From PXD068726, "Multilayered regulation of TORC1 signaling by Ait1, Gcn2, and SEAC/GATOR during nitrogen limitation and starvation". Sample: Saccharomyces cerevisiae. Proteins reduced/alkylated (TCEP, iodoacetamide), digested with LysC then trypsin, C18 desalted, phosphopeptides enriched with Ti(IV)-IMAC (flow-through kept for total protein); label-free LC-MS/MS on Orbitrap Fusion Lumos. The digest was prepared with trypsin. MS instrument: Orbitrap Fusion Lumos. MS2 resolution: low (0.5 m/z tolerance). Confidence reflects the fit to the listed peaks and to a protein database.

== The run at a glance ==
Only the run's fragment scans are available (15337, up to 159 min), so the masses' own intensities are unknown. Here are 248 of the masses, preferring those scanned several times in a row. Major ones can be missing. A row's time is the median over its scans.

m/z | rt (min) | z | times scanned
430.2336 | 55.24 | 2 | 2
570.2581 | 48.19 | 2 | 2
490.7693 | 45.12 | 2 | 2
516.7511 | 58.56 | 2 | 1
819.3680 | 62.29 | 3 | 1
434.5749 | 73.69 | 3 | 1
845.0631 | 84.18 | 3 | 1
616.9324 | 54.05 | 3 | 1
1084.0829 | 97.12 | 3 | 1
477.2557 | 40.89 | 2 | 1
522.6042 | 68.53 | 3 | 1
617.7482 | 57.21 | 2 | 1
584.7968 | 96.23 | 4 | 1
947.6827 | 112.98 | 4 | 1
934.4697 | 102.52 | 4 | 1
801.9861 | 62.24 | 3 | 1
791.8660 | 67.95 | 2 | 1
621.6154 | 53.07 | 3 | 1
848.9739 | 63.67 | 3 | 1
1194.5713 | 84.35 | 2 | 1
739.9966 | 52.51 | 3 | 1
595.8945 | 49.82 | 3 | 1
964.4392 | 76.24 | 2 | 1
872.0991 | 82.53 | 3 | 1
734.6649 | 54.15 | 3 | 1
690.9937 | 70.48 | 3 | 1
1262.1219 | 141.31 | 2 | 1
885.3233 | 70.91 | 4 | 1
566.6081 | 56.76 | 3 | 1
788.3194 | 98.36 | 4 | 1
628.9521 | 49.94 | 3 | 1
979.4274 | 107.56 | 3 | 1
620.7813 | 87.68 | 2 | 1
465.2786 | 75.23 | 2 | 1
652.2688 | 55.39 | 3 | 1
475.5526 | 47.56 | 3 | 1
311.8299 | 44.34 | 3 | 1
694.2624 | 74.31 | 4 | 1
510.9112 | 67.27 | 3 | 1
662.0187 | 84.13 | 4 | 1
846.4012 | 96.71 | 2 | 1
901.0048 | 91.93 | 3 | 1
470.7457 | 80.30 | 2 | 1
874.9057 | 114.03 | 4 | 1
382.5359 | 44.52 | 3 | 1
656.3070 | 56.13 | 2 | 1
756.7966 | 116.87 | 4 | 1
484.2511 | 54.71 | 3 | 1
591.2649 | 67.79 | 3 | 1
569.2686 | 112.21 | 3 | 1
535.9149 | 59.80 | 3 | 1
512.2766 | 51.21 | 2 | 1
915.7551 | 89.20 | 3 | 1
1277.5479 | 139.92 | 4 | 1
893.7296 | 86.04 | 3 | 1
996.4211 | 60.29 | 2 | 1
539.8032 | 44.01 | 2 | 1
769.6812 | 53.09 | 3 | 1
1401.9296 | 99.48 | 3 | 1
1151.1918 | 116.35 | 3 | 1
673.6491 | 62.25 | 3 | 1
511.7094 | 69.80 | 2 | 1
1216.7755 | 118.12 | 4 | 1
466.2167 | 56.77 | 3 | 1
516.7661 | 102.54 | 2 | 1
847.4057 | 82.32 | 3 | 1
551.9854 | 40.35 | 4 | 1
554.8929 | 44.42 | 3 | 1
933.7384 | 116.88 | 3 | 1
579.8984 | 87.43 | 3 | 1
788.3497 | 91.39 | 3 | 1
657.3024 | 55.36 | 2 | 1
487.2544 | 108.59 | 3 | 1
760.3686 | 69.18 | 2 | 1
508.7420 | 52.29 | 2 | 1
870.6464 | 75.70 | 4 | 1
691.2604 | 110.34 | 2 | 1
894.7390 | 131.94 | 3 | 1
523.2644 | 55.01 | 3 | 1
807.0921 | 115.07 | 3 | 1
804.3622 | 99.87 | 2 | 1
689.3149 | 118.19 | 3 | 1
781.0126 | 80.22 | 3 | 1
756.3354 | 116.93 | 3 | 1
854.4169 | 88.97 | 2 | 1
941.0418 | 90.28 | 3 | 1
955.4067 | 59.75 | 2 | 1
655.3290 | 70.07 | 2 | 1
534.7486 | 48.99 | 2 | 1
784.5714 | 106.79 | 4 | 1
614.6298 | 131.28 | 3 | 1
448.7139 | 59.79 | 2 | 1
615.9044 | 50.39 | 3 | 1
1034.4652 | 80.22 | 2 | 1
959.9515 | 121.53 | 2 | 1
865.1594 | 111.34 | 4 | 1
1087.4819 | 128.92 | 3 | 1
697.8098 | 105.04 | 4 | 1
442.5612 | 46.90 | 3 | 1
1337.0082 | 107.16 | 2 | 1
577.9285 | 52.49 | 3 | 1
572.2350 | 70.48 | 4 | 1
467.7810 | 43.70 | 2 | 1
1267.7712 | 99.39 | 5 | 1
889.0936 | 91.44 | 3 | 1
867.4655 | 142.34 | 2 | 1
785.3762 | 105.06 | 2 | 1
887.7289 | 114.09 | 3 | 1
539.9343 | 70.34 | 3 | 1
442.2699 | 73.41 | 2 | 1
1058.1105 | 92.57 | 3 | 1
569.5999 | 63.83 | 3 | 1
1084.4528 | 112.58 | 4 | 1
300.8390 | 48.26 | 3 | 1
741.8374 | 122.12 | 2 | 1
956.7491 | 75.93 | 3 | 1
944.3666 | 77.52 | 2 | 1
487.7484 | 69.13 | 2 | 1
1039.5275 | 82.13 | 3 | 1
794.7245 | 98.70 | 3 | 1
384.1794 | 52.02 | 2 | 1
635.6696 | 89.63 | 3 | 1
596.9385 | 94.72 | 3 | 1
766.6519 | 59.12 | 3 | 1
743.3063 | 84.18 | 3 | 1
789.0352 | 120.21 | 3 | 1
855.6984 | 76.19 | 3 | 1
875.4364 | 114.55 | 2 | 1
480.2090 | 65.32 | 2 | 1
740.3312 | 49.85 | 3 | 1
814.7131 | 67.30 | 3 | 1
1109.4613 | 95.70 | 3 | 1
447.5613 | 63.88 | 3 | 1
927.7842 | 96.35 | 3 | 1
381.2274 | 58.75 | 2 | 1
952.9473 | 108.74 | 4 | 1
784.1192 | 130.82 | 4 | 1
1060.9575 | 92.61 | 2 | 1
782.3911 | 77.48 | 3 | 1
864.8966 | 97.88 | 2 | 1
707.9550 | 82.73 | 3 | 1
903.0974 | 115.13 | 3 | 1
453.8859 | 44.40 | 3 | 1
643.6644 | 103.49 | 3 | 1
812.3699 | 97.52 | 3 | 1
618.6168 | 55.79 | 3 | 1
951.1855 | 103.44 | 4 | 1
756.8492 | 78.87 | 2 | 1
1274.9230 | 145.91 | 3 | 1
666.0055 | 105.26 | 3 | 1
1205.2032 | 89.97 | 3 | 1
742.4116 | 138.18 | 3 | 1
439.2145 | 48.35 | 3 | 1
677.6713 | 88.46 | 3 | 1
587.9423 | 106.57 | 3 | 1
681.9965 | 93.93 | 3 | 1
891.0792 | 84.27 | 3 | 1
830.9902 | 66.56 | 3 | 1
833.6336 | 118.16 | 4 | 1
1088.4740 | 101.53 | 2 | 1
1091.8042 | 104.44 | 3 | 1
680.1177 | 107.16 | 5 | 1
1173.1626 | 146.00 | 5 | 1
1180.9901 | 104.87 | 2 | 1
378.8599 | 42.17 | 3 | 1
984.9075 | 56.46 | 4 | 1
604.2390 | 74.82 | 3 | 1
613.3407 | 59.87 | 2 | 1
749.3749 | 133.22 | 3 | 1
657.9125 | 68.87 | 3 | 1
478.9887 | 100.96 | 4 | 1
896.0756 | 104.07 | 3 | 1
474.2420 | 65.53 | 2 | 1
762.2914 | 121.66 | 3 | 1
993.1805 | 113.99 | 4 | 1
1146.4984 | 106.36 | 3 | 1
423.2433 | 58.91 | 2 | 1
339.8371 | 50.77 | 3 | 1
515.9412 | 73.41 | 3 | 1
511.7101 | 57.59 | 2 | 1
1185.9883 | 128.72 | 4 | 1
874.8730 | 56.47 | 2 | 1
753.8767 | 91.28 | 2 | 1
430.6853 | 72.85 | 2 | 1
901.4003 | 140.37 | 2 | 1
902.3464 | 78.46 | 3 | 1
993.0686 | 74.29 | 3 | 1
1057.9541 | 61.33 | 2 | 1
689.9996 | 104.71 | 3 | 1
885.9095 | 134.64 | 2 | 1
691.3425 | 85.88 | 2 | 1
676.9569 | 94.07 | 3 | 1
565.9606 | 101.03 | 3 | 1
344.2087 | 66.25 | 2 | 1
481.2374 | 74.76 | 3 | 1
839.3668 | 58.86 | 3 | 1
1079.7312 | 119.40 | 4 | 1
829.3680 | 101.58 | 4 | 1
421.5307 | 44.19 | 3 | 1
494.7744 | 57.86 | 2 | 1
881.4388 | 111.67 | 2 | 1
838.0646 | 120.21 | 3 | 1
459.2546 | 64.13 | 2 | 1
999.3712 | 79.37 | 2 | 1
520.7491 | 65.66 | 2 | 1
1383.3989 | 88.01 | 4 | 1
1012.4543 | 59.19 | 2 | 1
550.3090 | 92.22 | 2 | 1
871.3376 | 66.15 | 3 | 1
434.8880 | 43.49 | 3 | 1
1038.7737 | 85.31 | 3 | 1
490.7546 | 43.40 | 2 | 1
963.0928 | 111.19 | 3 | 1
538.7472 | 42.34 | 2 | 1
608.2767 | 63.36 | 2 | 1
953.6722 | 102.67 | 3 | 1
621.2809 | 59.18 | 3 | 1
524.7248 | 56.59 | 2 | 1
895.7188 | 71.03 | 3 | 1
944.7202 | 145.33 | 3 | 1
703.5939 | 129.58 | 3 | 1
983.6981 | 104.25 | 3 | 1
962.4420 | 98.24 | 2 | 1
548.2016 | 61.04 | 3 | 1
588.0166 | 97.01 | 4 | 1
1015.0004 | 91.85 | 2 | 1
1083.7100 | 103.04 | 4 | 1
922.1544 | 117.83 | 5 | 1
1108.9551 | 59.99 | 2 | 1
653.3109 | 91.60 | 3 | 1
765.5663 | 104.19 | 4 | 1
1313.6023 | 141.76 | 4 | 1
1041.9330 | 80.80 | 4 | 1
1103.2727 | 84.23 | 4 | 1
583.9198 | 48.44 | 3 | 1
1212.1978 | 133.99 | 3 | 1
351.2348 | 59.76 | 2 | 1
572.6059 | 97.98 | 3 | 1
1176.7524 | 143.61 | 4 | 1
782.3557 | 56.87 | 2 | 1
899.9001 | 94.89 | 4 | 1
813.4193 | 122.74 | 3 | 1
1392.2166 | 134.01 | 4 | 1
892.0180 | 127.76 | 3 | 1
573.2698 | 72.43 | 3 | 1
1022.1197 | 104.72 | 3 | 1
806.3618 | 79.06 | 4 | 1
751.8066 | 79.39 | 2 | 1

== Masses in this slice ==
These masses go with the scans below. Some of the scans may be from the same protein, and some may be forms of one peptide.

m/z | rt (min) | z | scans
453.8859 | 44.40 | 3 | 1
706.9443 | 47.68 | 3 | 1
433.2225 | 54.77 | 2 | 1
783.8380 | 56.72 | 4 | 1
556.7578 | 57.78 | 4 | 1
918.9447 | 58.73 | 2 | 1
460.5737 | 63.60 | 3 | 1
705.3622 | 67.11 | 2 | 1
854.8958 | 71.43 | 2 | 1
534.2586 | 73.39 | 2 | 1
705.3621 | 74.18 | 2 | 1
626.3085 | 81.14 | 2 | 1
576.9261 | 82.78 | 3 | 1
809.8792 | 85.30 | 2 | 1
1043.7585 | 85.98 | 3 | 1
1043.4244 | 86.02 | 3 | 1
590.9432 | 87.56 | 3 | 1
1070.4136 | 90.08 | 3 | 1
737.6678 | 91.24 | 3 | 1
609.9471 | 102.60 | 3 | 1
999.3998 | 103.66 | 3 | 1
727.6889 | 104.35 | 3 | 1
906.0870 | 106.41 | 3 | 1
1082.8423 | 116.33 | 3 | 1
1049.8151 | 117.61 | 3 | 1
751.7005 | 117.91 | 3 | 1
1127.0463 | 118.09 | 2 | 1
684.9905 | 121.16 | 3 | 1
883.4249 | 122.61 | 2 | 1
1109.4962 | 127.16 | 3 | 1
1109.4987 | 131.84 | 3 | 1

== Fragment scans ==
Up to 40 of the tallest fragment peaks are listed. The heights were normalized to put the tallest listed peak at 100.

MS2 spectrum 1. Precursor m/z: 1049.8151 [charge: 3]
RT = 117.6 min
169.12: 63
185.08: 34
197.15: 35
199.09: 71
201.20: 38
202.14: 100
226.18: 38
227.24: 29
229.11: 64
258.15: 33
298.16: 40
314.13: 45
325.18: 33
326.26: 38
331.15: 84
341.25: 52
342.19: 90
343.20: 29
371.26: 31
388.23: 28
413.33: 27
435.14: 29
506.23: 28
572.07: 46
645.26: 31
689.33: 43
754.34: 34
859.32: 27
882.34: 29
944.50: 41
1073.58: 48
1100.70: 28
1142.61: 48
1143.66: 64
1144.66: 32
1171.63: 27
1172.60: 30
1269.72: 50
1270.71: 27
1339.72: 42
Proposed sequence: SNEFGDSSES(+79.97)SVRESSIPVEGELEQLQK (unlikely) / SNEFGDSSESSVRES(+79.97)SIPVEGELEQLQK (unlikely) / SNEFGDSSESSVRESS(+79.97)IPVEGELEQLQK (unlikely) / SNEFGDSSESS(+79.97)VRESSIPVEGELEQLQK (unlikely)
The fragments leave the site open.
From: Metal resistance protein YCF1 (YCF1, P39109), if the peptide is right
Fragment assignments (best match): 388.23 y3+, 645.26 y5+, 944.50 y8+, 1073.58 y9+, 1172.60 y10+, 1269.72 y11+, 202.14 b2+, 331.15 b3+, 185.08 b2-NH3+, 314.13 b3-NH3+, 1270.71 y11+ isotope

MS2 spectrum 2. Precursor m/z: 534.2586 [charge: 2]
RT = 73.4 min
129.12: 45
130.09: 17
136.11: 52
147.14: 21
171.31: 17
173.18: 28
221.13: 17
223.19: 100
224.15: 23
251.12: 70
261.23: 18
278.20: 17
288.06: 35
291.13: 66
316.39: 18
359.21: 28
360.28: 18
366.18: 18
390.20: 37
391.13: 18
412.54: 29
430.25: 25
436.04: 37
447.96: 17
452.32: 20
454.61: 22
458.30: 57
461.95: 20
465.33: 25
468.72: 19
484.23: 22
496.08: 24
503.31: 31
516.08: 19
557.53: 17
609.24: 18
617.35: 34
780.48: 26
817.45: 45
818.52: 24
Proposed sequence: DGDYNLVGSK (confident)
From: Reticulon-like protein 2 (RTN2, Q12443)
Fragment assignments: 147.14 y1+, 291.13 y3+, 390.20 y4+, 503.31 y5+, 617.35 y6+, 780.48 y7+, 173.18 b2+, 288.06 b3+, 129.12 y1-H2O+, 136.11 imm(Y)

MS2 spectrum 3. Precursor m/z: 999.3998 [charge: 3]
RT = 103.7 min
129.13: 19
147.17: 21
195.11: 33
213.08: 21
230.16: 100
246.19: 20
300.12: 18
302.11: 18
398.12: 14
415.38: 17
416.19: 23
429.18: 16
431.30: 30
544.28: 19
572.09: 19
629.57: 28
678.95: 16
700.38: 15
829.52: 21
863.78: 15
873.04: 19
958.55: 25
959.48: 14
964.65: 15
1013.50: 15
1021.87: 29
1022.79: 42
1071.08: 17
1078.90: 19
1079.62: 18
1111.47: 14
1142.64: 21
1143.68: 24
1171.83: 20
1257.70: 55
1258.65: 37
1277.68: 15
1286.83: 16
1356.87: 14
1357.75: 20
Proposed sequence: TQNDGEIDS(+79.97)DEEEVDS(+79.97)DEERIGQVK (confident)
From: Transcription elongation factor 1 (ELF1, P36053)
Fragment assignments: 147.17 y1+, 246.19 y2+, 431.30 y4+, 544.28 y5+, 700.38 y6+, 829.52 y7+, 415.38 y7++, 958.55 y8+, 230.16 b2+, 129.13 y1-H2O+, 1142.64 y10-H3PO4+, 1257.70 y11-H3PO4+, 629.57 y11-H3PO4++, 1013.50 y17-H3PO4++, 1071.08 y18-H3PO4++, 213.08 b2-NH3+, 959.48 y8+ isotope, 1258.65 y11-H3PO4+ isotope

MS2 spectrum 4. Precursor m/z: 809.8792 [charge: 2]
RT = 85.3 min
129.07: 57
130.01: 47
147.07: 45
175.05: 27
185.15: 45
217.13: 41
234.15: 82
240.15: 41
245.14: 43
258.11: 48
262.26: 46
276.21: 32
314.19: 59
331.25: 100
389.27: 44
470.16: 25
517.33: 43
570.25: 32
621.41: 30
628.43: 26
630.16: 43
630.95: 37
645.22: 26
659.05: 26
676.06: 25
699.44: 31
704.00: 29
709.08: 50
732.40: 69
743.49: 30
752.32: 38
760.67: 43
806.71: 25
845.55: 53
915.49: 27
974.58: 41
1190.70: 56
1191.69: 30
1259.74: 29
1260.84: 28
Proposed sequence: NFS(+79.97)SEELSQKLEK (probable)
From: Metal resistance protein YCF1 (YCF1, P39109)
Fragment assignments: 147.07 y1+, 276.21 y2+, 389.27 y3+, 517.33 y4+, 732.40 y6+, 845.55 y7+, 974.58 y8+, 1190.70 y10+, 262.26 b2+, 645.22 b5+, 129.07 y1-H2O+, 628.43 y5-NH3+, 1259.74 y11-H3PO4+, 704.00 y12-H3PO4++, 245.14 b2-NH3+, 331.25 b3-H3PO4+, 234.15 a2+, 760.67 parent-H3PO4++, 1191.69 y10+ isotope, 1260.84 y11-H3PO4+ isotope

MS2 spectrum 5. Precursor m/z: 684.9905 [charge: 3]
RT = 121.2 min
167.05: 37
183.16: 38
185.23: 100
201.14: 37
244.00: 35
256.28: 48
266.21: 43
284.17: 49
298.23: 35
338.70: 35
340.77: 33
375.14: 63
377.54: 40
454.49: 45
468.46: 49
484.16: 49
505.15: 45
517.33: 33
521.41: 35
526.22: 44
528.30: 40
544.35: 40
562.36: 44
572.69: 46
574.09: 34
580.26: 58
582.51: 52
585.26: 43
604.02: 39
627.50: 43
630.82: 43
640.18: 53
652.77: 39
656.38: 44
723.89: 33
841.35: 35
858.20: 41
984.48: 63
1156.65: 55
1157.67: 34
Proposed sequence: ATS(+79.97)ADLTSELETVEELHK (unlikely) / AT(+79.97)SADLTSELETVEELHK (unlikely) / ATSADLTS(+79.97)ELETVEELHK (unlikely) / ATSADLT(+79.97)SELETVEELHK (unlikely)
The fragments leave the site open.
From: Inner nuclear membrane protein HEH2 (HEH2, Q03281)
Fragment assignments (best match): 284.17 y2+, 984.48 y8+, 266.21 y2-H2O+, 526.22 y4+ or b5+, 652.77 parent-H3PO4+++

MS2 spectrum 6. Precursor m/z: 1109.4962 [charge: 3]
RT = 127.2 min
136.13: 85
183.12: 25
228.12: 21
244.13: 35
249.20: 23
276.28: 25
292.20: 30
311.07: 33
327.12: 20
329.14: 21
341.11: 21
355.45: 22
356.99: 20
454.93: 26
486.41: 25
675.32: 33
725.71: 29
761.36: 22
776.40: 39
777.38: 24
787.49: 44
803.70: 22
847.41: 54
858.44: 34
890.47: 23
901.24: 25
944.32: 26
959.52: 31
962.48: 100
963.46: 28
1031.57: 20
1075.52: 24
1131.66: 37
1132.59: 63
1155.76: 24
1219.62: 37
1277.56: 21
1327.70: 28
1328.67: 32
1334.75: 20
Proposed sequence: IY(+79.97)TEASRS(+79.97)LYEYQLDDSGIDATTAQVTR (unlikely) / IY(+79.97)TEAS(+79.97)RSLYEYQLDDSGIDATTAQVTR (unlikely) / IY(+79.97)T(+79.97)EASRSLYEYQLDDSGIDATTAQVTR (unlikely)
The fragments leave the site open.
From: Quinidine resistance protein 3 (QDR3, P38227), if the peptide is right
Fragment assignments (best match): 276.28 y2+, 675.32 y6+, 776.40 y7+, 847.41 y8+, 962.48 y9+, 1075.52 y10+, 1132.59 y11+, 1219.62 y12+, 1334.75 y13+, 725.71 y14++, 356.99 b2+, 901.24 b7+, 1277.56 b22-H3PO4++, 329.14 a2+, 890.47 b14-H3PO4++ or y23+++, 136.13 imm(Y), 777.38 y7+ isotope, 963.46 y9+ isotope

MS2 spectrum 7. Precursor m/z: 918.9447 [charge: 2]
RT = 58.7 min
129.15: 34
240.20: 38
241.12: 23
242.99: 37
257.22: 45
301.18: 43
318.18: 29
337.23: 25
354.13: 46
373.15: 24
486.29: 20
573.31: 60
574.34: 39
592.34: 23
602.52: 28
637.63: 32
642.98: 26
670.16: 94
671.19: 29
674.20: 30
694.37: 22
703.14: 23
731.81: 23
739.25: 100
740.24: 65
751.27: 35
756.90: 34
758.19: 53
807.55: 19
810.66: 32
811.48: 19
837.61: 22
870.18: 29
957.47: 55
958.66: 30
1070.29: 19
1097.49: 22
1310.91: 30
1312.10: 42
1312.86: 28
Proposed sequence: TAQQPQQFAPS(+79.97)PSNKK (probable)
From: MAP kinase kinase PBS2 (PBS2, P08018)
Fragment assignments: 573.31 y5+, 592.34 y10++, 301.18 b3+, 1097.49 b10+, 129.15 y1-H2O+, 257.22 y2-H2O+, 739.25 y7-H3PO4+, 957.47 y9-H3PO4+, 1310.91 y12-H3PO4+, 870.18 parent-H3PO4++, 958.66 y9-H3PO4+ isotope

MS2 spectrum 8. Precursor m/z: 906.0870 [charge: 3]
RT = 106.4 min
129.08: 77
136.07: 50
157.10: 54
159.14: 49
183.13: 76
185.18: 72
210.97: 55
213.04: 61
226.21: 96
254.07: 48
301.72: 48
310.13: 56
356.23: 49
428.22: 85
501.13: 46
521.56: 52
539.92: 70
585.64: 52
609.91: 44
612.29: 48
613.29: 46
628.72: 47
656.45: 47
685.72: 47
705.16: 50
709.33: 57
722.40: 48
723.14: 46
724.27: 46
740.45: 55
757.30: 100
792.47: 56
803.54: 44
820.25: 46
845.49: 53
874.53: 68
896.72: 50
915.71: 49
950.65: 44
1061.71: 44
Proposed sequence: none found

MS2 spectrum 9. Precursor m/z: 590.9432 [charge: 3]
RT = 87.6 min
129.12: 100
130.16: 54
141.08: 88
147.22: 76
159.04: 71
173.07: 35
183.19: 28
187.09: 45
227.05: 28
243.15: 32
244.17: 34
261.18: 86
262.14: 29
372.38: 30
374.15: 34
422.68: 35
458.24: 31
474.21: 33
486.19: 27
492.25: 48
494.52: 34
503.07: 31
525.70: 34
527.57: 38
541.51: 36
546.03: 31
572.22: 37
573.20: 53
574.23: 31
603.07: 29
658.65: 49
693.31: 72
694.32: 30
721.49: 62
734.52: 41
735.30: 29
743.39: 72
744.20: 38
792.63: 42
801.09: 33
Proposed sequence: ADTS(+79.97)IRLEGDELENK as its M+1 isotope (likely) / ADT(+79.97)SIRLEGDELENK as its M+1 isotope (unlikely)
The fragments leave the site open.
From: Mediator of RNA polymerase II transcription subunit 17 (SRB4, P32569)
Fragment assignments (best match): 147.22 y1+, 261.18 y2+, 658.65 y11++, 792.63 y13++, 187.09 b2+, 129.12 y1-H2O+, 243.15 y2-H2O+, 372.38 y3-H2O+, 486.19 y4-NH3+, 159.04 a2+

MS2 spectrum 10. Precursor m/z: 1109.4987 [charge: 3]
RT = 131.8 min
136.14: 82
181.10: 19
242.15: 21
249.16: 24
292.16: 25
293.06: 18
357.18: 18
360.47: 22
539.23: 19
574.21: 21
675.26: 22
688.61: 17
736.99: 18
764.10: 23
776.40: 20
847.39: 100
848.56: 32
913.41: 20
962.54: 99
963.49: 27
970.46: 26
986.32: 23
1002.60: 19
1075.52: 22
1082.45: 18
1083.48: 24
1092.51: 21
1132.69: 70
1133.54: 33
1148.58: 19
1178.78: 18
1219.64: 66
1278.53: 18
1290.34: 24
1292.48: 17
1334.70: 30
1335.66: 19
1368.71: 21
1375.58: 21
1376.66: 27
Proposed sequence: IY(+79.97)TEAS(+79.97)RSLYEYQLDDSGIDATTAQVTR (unlikely) / IY(+79.97)TEASRS(+79.97)LYEYQLDDSGIDATTAQVTR (unlikely) / IY(+79.97)T(+79.97)EASRSLYEYQLDDSGIDATTAQVTR (unlikely) / IYT(+79.97)EASRS(+79.97)LYEYQLDDSGIDATTAQVTR (unlikely)
The fragments leave the site open.
From: Quinidine resistance protein 3 (QDR3, P38227), if the peptide is right
Fragment assignments (best match): 574.21 y5+, 675.26 y6+, 776.40 y7+, 847.39 y8+, 962.54 y9+, 1075.52 y10+, 1132.69 y11+, 1219.64 y12+, 1334.70 y13+, 970.46 b8-H3PO4+, 1083.48 b9-H3PO4+, 1375.58 b11-H3PO4+, 688.61 b11-H3PO4++, 357.18 b2+ or y3-H2O+, 136.14 imm(Y), 848.56 y8+ isotope, 963.49 y9+ isotope, 1133.54 y11+ isotope, 1335.66 y13+ isotope

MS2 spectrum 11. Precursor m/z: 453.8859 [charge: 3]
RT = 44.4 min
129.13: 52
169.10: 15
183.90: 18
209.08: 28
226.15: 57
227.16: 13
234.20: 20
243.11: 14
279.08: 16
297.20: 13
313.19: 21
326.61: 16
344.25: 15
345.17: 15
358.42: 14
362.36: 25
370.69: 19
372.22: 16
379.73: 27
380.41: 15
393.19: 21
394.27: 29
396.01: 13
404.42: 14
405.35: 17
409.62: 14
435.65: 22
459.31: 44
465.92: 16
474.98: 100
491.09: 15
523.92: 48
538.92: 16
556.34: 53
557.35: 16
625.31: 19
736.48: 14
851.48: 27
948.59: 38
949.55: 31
Proposed sequence: ANKPPES(+79.97)PPQSK (confident)
From: Inner nuclear membrane protein HEH2 (HEH2, Q03281)
Fragment assignments: 234.20 y2+, 459.31 y4+, 556.34 y5+, 523.92 y9++, 129.13 y1-H2O+, 344.25 y3-H2O+, 313.19 y6-H3PO4++, 851.48 y8-H3PO4+, 538.92 y10-H3PO4++, 169.10 b2-NH3+, 297.20 b3-NH3+, 362.36 y6++ or y3+, 474.98 y9-H3PO4++ or y8++, 557.35 y5+ isotope

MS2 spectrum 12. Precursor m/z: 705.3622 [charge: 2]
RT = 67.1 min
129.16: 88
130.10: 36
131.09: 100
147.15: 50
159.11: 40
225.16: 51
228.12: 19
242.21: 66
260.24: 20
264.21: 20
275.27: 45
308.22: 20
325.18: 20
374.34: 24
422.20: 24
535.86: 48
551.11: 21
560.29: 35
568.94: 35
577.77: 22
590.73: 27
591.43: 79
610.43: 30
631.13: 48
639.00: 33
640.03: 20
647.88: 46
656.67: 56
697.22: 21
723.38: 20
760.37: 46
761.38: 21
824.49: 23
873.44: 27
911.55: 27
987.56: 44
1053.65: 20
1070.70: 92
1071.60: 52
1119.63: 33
Proposed sequence: LQT(+79.97)NLEEQVKK (confident)
From: Quinidine resistance protein 3 (QDR3, P38227)
Fragment assignments: 147.15 y1+, 275.27 y2+, 374.34 y3+, 631.13 y5+, 760.37 y6+, 873.44 y7+, 987.56 y8+, 242.21 b2+, 129.16 y1-H2O+, 1070.70 y9-H3PO4+, 535.86 y9-H3PO4++, 225.16 b2-NH3+, 325.18 b3-H3PO4+, 656.67 parent-H3PO4++, 697.22 parent-NH3++, 1071.60 y9-H3PO4+ isotope

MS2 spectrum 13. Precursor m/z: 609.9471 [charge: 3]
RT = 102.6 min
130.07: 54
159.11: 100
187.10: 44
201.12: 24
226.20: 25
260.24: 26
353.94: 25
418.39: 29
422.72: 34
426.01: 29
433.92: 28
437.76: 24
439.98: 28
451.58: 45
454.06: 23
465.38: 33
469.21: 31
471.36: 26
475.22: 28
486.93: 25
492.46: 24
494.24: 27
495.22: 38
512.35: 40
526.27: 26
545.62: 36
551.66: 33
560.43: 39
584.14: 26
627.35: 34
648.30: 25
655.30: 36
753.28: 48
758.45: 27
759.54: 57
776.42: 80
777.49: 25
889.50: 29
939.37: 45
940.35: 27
Proposed sequence: RGS(+79.97)ADGEWIQC(+57.02)EVLK (confident)
From: SAGA complex subunit SGF29 (SGF29, P25554)
Fragment assignments: 260.24 y2+, 648.30 y5+, 776.42 y6+, 889.50 y7+, 753.28 b7+, 939.37 b8+, 471.36 y4-NH3+, 758.45 y6-H2O+, 469.21 b5-H3PO4+, 526.27 b6-H3PO4+, 655.30 b7-H3PO4+, 159.11 imm(W), 777.49 y6+ isotope, 940.35 b8+ isotope

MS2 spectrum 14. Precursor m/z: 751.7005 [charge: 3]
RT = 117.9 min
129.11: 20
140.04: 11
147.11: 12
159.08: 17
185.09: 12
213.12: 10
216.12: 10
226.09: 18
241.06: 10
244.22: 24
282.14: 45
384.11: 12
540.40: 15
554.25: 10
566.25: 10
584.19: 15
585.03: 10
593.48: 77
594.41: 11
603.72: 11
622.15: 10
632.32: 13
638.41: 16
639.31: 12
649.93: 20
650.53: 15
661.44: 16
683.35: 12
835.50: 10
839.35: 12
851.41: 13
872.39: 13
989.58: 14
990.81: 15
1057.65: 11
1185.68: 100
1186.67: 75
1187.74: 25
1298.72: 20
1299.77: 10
Proposed sequence: SSS(+79.97)PDSNTVIPVEELRDISK (likely) / SS(+79.97)SPDSNTVIPVEELRDISK (unlikely) / S(+79.97)SSPDSNTVIPVEELRDISK (unlikely) / SSSPDS(+79.97)NTVIPVEELRDISK (unlikely)
The fragments leave the site open.
From: Protein SLF1 (SLF1, Q12034)
Fragment assignments (best match): 147.11 y1+, 989.58 y8+, 1185.68 y10+, 593.48 y10++, 1298.72 y11+, 649.93 y11++, 638.41 y17+++, 554.25 b5+, 129.11 y1-H2O+, 216.12 y2-H2O+, 244.22 b3-H3PO4+, 839.35 b8-NH3+, 584.19 b12-H3PO4++ or y10-H2O++, 1186.67 y10+ isotope, 1299.77 y11+ isotope

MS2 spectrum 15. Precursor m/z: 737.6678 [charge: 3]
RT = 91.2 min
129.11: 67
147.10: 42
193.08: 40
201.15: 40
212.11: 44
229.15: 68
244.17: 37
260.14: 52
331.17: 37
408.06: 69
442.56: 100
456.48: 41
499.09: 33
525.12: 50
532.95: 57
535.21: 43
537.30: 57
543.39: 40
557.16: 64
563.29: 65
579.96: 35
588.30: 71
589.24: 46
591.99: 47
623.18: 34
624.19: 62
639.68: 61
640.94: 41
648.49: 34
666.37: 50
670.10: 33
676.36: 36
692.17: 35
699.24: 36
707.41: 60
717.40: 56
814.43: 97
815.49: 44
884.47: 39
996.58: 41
Proposed sequence: NNNNNSSNGNSIS(+79.97)PEGSIALK (probable) / NNNNNSSNGNS(+79.97)ISPEGSIALK (unlikely)
The fragments leave the site open.
From: Autophagy-related protein 11 (ATG11, Q12527)
Fragment assignments (best match): 147.10 y1+, 260.14 y2+, 331.17 y3+, 588.30 y6+, 717.40 y7+, 814.43 y8+, 648.49 y12++, 229.15 b2+, 699.24 b13++, 884.47 b17++, 129.11 y1-H2O+, 201.15 a2+, 815.49 y8+ isotope

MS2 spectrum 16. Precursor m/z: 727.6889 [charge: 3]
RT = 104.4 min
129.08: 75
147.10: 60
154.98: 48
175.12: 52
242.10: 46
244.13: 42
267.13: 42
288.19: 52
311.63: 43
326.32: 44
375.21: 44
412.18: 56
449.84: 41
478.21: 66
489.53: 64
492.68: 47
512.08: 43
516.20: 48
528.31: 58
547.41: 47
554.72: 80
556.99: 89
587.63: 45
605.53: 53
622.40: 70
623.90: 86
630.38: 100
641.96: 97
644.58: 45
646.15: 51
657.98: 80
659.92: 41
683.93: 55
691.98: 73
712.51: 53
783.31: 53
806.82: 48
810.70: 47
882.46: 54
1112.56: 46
Proposed sequence: ATSADLTS(+79.97)ELETVEELHKK (possible) / AT(+79.97)SADLTSELETVEELHKK (unlikely) / ATS(+79.97)ADLTSELETVEELHKK (unlikely) / ATSADLT(+79.97)SELETVEELHKK (unlikely)
The fragments leave the site open.
From: Inner nuclear membrane protein HEH2 (HEH2, Q03281)
Fragment assignments (best match): 147.10 y1+, 412.18 y3+, 783.31 y6+, 882.46 y7+, 1112.56 y9+, 556.99 y9++, 129.08 y1-H2O+

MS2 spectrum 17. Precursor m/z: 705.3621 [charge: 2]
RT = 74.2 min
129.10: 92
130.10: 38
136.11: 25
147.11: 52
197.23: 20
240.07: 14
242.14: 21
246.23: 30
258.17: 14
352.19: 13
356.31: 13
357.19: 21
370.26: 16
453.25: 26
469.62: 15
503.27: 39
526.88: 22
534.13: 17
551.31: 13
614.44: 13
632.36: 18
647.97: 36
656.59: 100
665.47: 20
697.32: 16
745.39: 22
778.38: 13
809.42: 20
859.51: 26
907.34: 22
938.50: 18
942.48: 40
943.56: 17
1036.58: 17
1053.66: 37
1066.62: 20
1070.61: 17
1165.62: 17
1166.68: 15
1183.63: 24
Proposed sequence: KLQT(+79.97)NLEEQVK (confident)
From: Quinidine resistance protein 3 (QDR3, P38227)
Fragment assignments: 147.11 y1+, 246.23 y2+, 503.27 y4+, 632.36 y5+, 745.39 y6+, 859.51 y7+, 242.14 b2+, 370.26 b3+, 551.31 b4+, 778.38 b6+, 907.34 b7+, 1036.58 b8+, 129.10 y1-H2O+, 356.31 y3-H2O+, 357.19 y3-NH3+, 942.48 y8-H3PO4+, 1070.61 y9-H3PO4+, 1183.63 y10-H3PO4+, 352.19 b3-H2O+, 453.25 b4-H3PO4+, 809.42 b7-H3PO4+, 938.50 b8-H3PO4+, 1066.62 b9-H3PO4+, 1165.62 b10-H3PO4+, 534.13 b4-NH3+ or b9-H3PO4++, 656.59 parent-H3PO4++, 697.32 parent-NH3++, 943.56 y8-H3PO4+ isotope, 1166.68 b10-H3PO4+ isotope

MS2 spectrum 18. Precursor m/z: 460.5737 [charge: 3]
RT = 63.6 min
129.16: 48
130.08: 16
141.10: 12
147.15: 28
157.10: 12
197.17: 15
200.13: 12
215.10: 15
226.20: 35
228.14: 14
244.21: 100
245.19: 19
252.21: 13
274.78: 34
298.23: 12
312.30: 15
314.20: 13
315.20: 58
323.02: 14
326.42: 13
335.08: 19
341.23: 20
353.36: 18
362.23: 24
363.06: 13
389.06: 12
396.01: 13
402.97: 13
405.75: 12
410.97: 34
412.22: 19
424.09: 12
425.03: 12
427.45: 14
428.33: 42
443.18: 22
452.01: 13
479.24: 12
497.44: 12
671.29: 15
Proposed sequence: KVLS(+79.97)SNGGEIAPK (likely) / KVLSS(+79.97)NGGEIAPK (unlikely)
The fragments leave the site open.
From: Quinidine resistance protein 3 (QDR3, P38227)
Fragment assignments (best match): 147.15 y1+, 244.21 y2+, 315.20 y3+, 428.33 y4+, 671.29 y7+, 228.14 b2+, 341.23 b3+, 412.22 b8++, 129.16 y1-H2O+, 226.20 y2-H2O+, 200.13 a2+, 298.23 b5++ or y3-NH3+

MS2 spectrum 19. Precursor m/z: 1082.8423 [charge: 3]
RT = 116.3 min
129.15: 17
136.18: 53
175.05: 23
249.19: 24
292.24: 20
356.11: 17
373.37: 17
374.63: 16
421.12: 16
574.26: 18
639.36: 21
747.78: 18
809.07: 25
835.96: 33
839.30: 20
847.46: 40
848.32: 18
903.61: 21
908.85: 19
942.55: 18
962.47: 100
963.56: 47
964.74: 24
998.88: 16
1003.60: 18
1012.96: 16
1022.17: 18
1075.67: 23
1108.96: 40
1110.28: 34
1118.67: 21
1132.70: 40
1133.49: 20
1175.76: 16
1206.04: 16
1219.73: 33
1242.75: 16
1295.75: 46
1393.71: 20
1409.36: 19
Proposed sequence: IYT(+79.97)EASRSLYEYQLDDSGIDATTAQVTR (unlikely) / IYTEAS(+79.97)RSLYEYQLDDSGIDATTAQVTR (unlikely) / IYTEASRS(+79.97)LYEYQLDDSGIDATTAQVTR (unlikely)
The fragments leave the site open.
From: Quinidine resistance protein 3 (QDR3, P38227)
Fragment assignments (best match): 847.46 y8+, 962.47 y9+, 1075.67 y10+, 1132.70 y11+, 1219.73 y12+, 373.37 b6++, 1393.71 b11+, 1242.75 y22-H2O++, 1003.60 b9-H3PO4+, 249.19 a2+, 136.18 imm(Y), 848.32 y8+ isotope, 963.56 y9+ isotope

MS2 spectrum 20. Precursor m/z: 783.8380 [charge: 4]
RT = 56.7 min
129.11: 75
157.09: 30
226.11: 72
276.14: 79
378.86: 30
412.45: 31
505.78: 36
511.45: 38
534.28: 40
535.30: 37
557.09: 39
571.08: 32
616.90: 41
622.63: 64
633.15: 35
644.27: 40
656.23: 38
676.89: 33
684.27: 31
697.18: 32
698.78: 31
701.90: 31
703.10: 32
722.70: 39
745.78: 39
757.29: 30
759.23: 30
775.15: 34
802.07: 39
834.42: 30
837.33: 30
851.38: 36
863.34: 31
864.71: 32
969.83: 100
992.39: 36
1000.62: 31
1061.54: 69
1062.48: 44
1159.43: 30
Proposed sequence: KPSIGGDKSEEDGEGEDDKS(+79.97)EETVEETR (probable) / KPSIGGDKSEEDGEGEDDKSEET(+79.97)VEETR (unlikely)
The fragments leave the site open.
From: Ino eighty subunit 1 (IES1, P43579)
Fragment assignments (best match): 276.14 y2+, 534.28 y4+, 633.15 y5+, 863.34 y7+, 992.39 y8+, 1159.43 y9+, 644.27 y10++, 701.90 y11++, 226.11 b2+, 757.29 b21+++, 157.09 y1-H2O+ or b3++

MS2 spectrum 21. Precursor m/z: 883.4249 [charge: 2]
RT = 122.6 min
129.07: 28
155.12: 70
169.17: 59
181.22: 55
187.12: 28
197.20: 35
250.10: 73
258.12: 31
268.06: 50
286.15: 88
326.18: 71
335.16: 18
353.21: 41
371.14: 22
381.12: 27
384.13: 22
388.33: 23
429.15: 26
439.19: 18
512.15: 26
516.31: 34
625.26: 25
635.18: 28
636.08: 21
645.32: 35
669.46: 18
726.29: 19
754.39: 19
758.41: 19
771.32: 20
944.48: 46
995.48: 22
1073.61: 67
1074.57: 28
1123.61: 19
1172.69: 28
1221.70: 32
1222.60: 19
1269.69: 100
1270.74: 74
Proposed sequence: ESS(+79.97)IPVEGELEQLQK (likely) / ES(+79.97)SIPVEGELEQLQK (unlikely)
The fragments leave the site open.
From: Metal resistance protein YCF1 (YCF1, P39109)
Fragment assignments (best match): 388.33 y3+, 516.31 y4+, 645.32 y5+, 758.41 y6+, 944.48 y8+, 1073.61 y9+, 1172.69 y10+, 1269.69 y11+, 384.13 b3+, 129.07 y1-H2O+, 258.12 y2-NH3+, 371.14 y3-NH3+, 286.15 b3-H3PO4+, 1074.57 y9+ isotope, 1270.74 y11+ isotope

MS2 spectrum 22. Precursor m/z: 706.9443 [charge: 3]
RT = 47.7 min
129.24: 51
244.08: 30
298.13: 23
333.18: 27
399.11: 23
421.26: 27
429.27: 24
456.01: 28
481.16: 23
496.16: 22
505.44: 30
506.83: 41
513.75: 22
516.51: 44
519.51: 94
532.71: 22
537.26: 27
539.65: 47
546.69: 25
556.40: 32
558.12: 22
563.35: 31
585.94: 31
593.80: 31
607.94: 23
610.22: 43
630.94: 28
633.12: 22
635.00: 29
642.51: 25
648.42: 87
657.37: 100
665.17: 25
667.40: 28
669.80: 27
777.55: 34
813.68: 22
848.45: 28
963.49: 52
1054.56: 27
Proposed sequence: EEKS(+79.97)EENTEDAEEGEGTR (likely) / EEKSEENT(+79.97)EDAEEGEGTR (unlikely)
The fragments leave the site open.
From: SAGA complex subunit SGF29 (SGF29, P25554)
Fragment assignments (best match): 333.18 y3+, 519.51 y5+, 648.42 y6+, 777.55 y7+, 848.45 y8+, 963.49 y9+, 546.69 y10++, 537.26 b4-NH3+, 665.17 b5-H2O+

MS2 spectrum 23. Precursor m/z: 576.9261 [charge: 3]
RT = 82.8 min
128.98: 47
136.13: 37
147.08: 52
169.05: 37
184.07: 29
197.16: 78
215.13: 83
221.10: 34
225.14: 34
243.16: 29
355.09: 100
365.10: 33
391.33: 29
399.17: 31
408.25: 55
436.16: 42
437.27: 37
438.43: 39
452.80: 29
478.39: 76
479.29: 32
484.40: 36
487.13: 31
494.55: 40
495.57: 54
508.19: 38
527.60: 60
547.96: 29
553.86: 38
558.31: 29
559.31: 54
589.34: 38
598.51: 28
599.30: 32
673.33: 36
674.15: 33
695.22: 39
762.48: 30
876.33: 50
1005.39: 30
Proposed sequence: ELAS(+79.97)AATENYDHSIK (confident)
From: Inner nuclear membrane protein HEH2 (HEH2, Q03281)
Fragment assignments: 147.08 y1+, 599.30 y5+, 762.48 y6+, 876.33 y7+, 1005.39 y8+, 553.86 y9++, 589.34 y10++, 243.16 b2+, 215.13 a2+, 484.40 y4+ or b9++, 136.13 imm(Y)

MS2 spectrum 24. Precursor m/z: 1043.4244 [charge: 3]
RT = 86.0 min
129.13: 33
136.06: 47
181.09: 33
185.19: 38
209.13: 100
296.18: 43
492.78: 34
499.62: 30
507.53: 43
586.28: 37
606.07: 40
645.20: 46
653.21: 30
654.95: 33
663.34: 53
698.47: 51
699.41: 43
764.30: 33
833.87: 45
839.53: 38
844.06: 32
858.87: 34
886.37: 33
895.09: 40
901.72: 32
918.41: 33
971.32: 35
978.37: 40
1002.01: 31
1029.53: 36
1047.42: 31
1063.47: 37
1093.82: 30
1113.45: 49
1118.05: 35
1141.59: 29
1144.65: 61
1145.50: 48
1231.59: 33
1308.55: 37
Proposed sequence: AHSTYSDHDMYAQYES(+79.97)PSVDTGAQMEK (possible) / AHSTYSDHDMYAQYESPS(+79.97)VDTGAQMEK (unlikely)
The fragments leave the site open.
From: SUR7 family protein FMP45 (FMP45, Q07651), if the peptide is right
Fragment assignments (best match): 663.34 y6+, 764.30 y7+, 978.37 y9+, 209.13 b2+, 296.18 b3+, 1308.55 b11+, 654.95 b11++, 129.13 y1-H2O+, 1231.59 y12-H3PO4+, 181.09 a2+, 136.06 imm(Y)

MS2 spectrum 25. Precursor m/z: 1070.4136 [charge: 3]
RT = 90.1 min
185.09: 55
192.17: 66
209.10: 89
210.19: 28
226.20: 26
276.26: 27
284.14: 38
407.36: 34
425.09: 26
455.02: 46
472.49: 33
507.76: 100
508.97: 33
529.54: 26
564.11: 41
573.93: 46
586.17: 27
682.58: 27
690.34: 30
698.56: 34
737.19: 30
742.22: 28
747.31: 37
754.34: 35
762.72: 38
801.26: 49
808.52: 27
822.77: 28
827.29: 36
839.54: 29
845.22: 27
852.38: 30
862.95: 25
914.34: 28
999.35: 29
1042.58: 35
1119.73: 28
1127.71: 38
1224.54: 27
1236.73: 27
Proposed sequence: AHSTYSDHDMYAQYESPS(+79.97)VDT(+79.97)GAQMEK as its M+1 isotope (possible) / AHSTYSDHDMYAQYES(+79.97)PSVDT(+79.97)GAQMEK as its M+1 isotope (unlikely) / AHSTYSDHDMYAQYES(+79.97)PS(+79.97)VDTGAQMEK as its M+1 isotope (unlikely)
The fragments leave the site open.
From: SUR7 family protein FMP45 (FMP45, Q07651), if the peptide is right
Fragment assignments (best match): 276.26 y2+, 407.36 y3+, 209.10 b2+, 507.76 b9++, 690.34 b12++, 754.34 b13++

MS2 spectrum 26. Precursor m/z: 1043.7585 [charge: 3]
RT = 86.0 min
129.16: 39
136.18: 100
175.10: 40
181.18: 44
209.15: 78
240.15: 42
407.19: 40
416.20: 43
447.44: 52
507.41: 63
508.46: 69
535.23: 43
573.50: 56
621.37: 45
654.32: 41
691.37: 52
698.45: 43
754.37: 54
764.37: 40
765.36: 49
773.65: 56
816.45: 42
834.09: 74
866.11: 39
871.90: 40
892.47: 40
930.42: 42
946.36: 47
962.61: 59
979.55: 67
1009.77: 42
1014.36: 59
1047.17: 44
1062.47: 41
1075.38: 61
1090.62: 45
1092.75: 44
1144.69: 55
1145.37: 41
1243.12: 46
Proposed sequence: AHSTYSDHDMYAQYES(+79.97)PSVDTGAQMEK as its M+1 isotope (possible) / AHSTYSDHDMYAQY(+79.97)ESPSVDTGAQMEK as its M+1 isotope (unlikely) / AHSTYSDHDMYAQYESPS(+79.97)VDTGAQMEK as its M+1 isotope (unlikely)
The fragments leave the site open.
From: SUR7 family protein FMP45 (FMP45, Q07651)
Fragment assignments (best match): 407.19 y3+, 535.23 y4+, 764.37 y7+, 209.15 b2+, 1014.36 b9+, 1145.37 b10+, 573.50 b10++, 754.37 b13++, 129.16 y1-H2O+, 181.18 a2+, 136.18 imm(Y)

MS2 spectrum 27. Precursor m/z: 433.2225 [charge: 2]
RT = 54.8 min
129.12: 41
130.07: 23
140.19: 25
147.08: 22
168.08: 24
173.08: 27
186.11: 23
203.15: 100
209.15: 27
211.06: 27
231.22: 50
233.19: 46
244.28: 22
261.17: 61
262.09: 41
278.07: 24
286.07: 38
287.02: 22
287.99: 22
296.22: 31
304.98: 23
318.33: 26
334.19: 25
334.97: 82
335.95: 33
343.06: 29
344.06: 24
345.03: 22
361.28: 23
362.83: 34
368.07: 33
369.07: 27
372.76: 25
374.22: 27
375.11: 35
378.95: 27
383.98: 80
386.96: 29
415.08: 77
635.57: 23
Proposed sequence: TEPYIDK (possible)
From: Reticulon-like protein 2 (RTN2, Q12443), if the peptide is right
Fragment assignments: 147.08 y1+, 375.11 y3+, 318.33 y5++, 231.22 b2+, 129.12 y1-H2O+, 203.15 a2+

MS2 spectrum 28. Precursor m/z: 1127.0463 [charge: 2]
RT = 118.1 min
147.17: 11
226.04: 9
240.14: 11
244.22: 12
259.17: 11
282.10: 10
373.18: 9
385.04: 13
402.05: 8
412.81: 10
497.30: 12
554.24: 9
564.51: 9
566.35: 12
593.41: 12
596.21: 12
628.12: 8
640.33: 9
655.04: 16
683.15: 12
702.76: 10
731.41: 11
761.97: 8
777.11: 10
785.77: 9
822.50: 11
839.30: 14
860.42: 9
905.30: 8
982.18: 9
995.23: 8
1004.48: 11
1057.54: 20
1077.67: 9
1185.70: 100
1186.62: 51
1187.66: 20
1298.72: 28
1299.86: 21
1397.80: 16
Proposed sequence: SSS(+79.97)PDSNTVIPVEELRDISK (possible) / S(+79.97)SSPDSNTVIPVEELRDISK (unlikely) / SS(+79.97)SPDSNTVIPVEELRDISK (unlikely)
The fragments leave the site open.
From: Protein SLF1 (SLF1, Q12034)
Fragment assignments (best match): 731.41 y6+, 860.42 y7+, 1185.70 y10+, 593.41 y10++, 1298.72 y11+, 1397.80 y12+, 554.24 b5+, 244.22 b3-H3PO4+, 839.30 b8-NH3+, 147.17 y1+ or a2+, 1186.62 y10+ isotope, 1299.86 y11+ isotope

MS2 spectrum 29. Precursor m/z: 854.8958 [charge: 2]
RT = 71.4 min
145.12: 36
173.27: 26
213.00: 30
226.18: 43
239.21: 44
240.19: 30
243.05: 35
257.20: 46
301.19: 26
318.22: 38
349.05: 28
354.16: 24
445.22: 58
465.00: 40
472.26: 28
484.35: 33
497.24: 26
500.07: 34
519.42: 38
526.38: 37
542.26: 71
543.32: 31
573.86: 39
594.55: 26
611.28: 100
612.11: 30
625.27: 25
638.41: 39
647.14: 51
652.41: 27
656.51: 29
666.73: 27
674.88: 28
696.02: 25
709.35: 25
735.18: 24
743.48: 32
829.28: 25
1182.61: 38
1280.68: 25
Proposed sequence: TAQQPQQFAPS(+79.97)PSNK (probable)
From: MAP kinase kinase PBS2 (PBS2, P08018)
Fragment assignments: 445.22 y4+, 709.35 y6+, 1280.68 y11+, 173.27 b2+, 301.19 b3+, 526.38 b5+, 243.05 y2-H2O+, 611.28 y6-H3PO4+, 829.28 y8-H3PO4+, 1182.61 y11-H3PO4+, 696.02 y12-H2O++, 145.12 a2+

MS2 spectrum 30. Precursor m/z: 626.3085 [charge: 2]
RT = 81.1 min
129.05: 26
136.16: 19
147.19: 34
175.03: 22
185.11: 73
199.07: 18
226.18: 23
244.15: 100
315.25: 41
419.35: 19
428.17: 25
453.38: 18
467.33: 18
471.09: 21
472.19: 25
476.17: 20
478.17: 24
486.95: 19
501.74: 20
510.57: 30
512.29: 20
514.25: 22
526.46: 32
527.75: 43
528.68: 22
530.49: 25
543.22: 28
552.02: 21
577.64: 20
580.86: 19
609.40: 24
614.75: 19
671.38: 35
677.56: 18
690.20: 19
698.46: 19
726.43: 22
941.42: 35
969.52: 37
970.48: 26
Proposed sequence: VLS(+79.97)SNGGEIAPK (possible) / VLSS(+79.97)NGGEIAPK (possible)
The fragments leave the site open.
From: Quinidine resistance protein 3 (QDR3, P38227)
Fragment assignments (best match): 147.19 y1+, 244.15 y2+, 315.25 y3+, 428.17 y4+, 671.38 y7+, 467.33 b4+, 129.05 y1-H2O+, 226.18 y2-H2O+, 941.42 y10-H3PO4+, 527.75 y11-H3PO4++, 726.43 b8-H3PO4+, 185.11 a2+, 577.64 parent-H3PO4++

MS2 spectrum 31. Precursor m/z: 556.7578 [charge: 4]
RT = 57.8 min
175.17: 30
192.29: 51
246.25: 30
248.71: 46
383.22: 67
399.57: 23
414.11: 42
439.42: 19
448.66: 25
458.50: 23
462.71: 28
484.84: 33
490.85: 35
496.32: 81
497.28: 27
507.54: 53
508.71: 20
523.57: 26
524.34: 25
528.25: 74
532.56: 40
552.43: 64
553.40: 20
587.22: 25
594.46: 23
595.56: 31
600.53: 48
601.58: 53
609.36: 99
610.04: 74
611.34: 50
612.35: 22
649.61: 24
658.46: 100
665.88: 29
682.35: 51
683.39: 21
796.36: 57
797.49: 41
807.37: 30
Proposed sequence: RTSSTSS(+79.97)HYNNINADLHAR (unlikely) / RTSSTS(+79.97)SHYNNINADLHAR (unlikely) / RTS(+79.97)STSSHYNNINADLHAR (unlikely) / RTSS(+79.97)TSSHYNNINADLHAR (unlikely)
The fragments leave the site open.
From: MAP kinase kinase PBS2 (PBS2, P08018), if the peptide is right
Fragment assignments (best match): 175.17 y1+, 246.25 y2+, 383.22 y3+, 192.29 y3++, 496.32 y4+, 248.71 y4++, 611.34 y5+, 682.35 y6+, 796.36 y7+, 462.71 b8++, 601.58 b10++, 658.46 b11++, 439.42 b11+++, 807.37 b14++, 609.36 b11-H3PO4++, 665.88 b12-H3PO4++, 532.56 parent-H3PO4++++, 497.28 y4+ isotope, 612.35 y5+ isotope, 683.39 y6+ isotope

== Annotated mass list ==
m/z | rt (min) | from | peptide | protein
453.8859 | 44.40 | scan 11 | ANKPPES(+79.97)PPQSK | HEH2
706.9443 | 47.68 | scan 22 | EEKS(+79.97)EENTEDAEEGEGTR (site uncertain) | SGF29
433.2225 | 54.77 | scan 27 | TEPYIDK (uncertain) | RTN2, if the peptide is right
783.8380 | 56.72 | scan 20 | KPSIGGDKSEEDGEGEDDKS(+79.97)EETVEETR (site uncertain) | IES1
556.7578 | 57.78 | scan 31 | RTSSTSS(+79.97)HYNNINADLHAR (only a guess) | PBS2, if the peptide is right
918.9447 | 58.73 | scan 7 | TAQQPQQFAPS(+79.97)PSNKK | PBS2
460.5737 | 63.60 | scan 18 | KVLS(+79.97)SNGGEIAPK (site uncertain) | QDR3
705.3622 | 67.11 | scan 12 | LQT(+79.97)NLEEQVKK | QDR3
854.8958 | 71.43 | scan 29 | TAQQPQQFAPS(+79.97)PSNK | PBS2
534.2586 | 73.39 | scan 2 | DGDYNLVGSK | RTN2
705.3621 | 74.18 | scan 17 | KLQT(+79.97)NLEEQVK | QDR3
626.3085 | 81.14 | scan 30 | VLS(+79.97)SNGGEIAPK (site uncertain) | QDR3
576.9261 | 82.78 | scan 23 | ELAS(+79.97)AATENYDHSIK | HEH2
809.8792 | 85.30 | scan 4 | NFS(+79.97)SEELSQKLEK | YCF1
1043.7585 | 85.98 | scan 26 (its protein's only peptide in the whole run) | AHSTYSDHDMYAQYES(+79.97)PSVDTGAQMEK as its M+1 isotope (site uncertain) | FMP45 (rests on one peptide)
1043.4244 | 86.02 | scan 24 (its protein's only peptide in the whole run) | AHSTYSDHDMYAQYES(+79.97)PSVDTGAQMEK (only a guess) | FMP45, if the peptide is right (rests on one peptide)
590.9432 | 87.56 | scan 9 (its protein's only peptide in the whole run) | ADTS(+79.97)IRLEGDELENK as its M+1 isotope (site uncertain) | SRB4 (rests on one peptide)
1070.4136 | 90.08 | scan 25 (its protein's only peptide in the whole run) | AHSTYSDHDMYAQYESPS(+79.97)VDT(+79.97)GAQMEK as its M+1 isotope (only a guess) | FMP45, if the peptide is right (rests on one peptide)
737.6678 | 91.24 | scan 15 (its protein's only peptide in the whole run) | NNNNNSSNGNSIS(+79.97)PEGSIALK (site uncertain) | ATG11 (rests on one peptide)
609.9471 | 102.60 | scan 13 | RGS(+79.97)ADGEWIQC(+57.02)EVLK | SGF29
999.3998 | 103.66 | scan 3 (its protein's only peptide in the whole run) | TQNDGEIDS(+79.97)DEEEVDS(+79.97)DEERIGQVK | ELF1 (rests on one peptide)
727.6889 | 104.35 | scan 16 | ATSADLTS(+79.97)ELETVEELHKK (site uncertain) | HEH2
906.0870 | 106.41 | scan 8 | no label | -
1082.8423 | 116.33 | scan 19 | IYT(+79.97)EASRSLYEYQLDDSGIDATTAQVTR (site uncertain) | QDR3
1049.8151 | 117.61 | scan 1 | SNEFGDSSES(+79.97)SVRESSIPVEGELEQLQK (only a guess) | YCF1, if the peptide is right
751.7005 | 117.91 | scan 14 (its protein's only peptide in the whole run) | SSS(+79.97)PDSNTVIPVEELRDISK (site uncertain) | SLF1 (rests on one peptide)
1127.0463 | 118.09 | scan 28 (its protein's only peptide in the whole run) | SSS(+79.97)PDSNTVIPVEELRDISK (site uncertain) | SLF1 (rests on one peptide)
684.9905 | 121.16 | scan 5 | ATS(+79.97)ADLTSELETVEELHK (site uncertain) | HEH2
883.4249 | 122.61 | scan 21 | ESS(+79.97)IPVEGELEQLQK (site uncertain) | YCF1
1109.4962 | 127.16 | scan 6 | IY(+79.97)TEASRS(+79.97)LYEYQLDDSGIDATTAQVTR (only a guess) | QDR3, if the peptide is right
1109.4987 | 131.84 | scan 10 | IY(+79.97)TEAS(+79.97)RSLYEYQLDDSGIDATTAQVTR (only a guess) | QDR3, if the peptide is right

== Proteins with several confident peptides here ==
- Scans 4 and 21: 2 peptides of Metal resistance protein YCF1 (YCF1, P39109). These scans cover residues 249-261 and 876-890 of its 1515 residues. Scan 1 may belong here too.
- Scans 5, 11, 16 and 23: 4 peptides of Inner nuclear membrane protein HEH2 (HEH2, Q03281). These scans cover residues 135-146, 151-169 and 202-216 of its 663 residues.
- Scans 7 and 29: 2 peptides of MAP kinase kinase PBS2 (PBS2, P08018). These scans cover residues 238-253 of its 668 residues. Scan 31 may belong here too.
- Scans 12, 17, 18, 19 and 30: 5 peptides of Quinidine resistance protein 3 (QDR3, P38227). These scans cover residues 376-403 and 422-445 of its 689 residues. Scans 6 and 10 may belong here too.
- Scans 13 and 22: 2 peptides of SAGA complex subunit SGF29 (SGF29, P25554). These scans cover residues 80-97 and 137-151 of its 259 residues.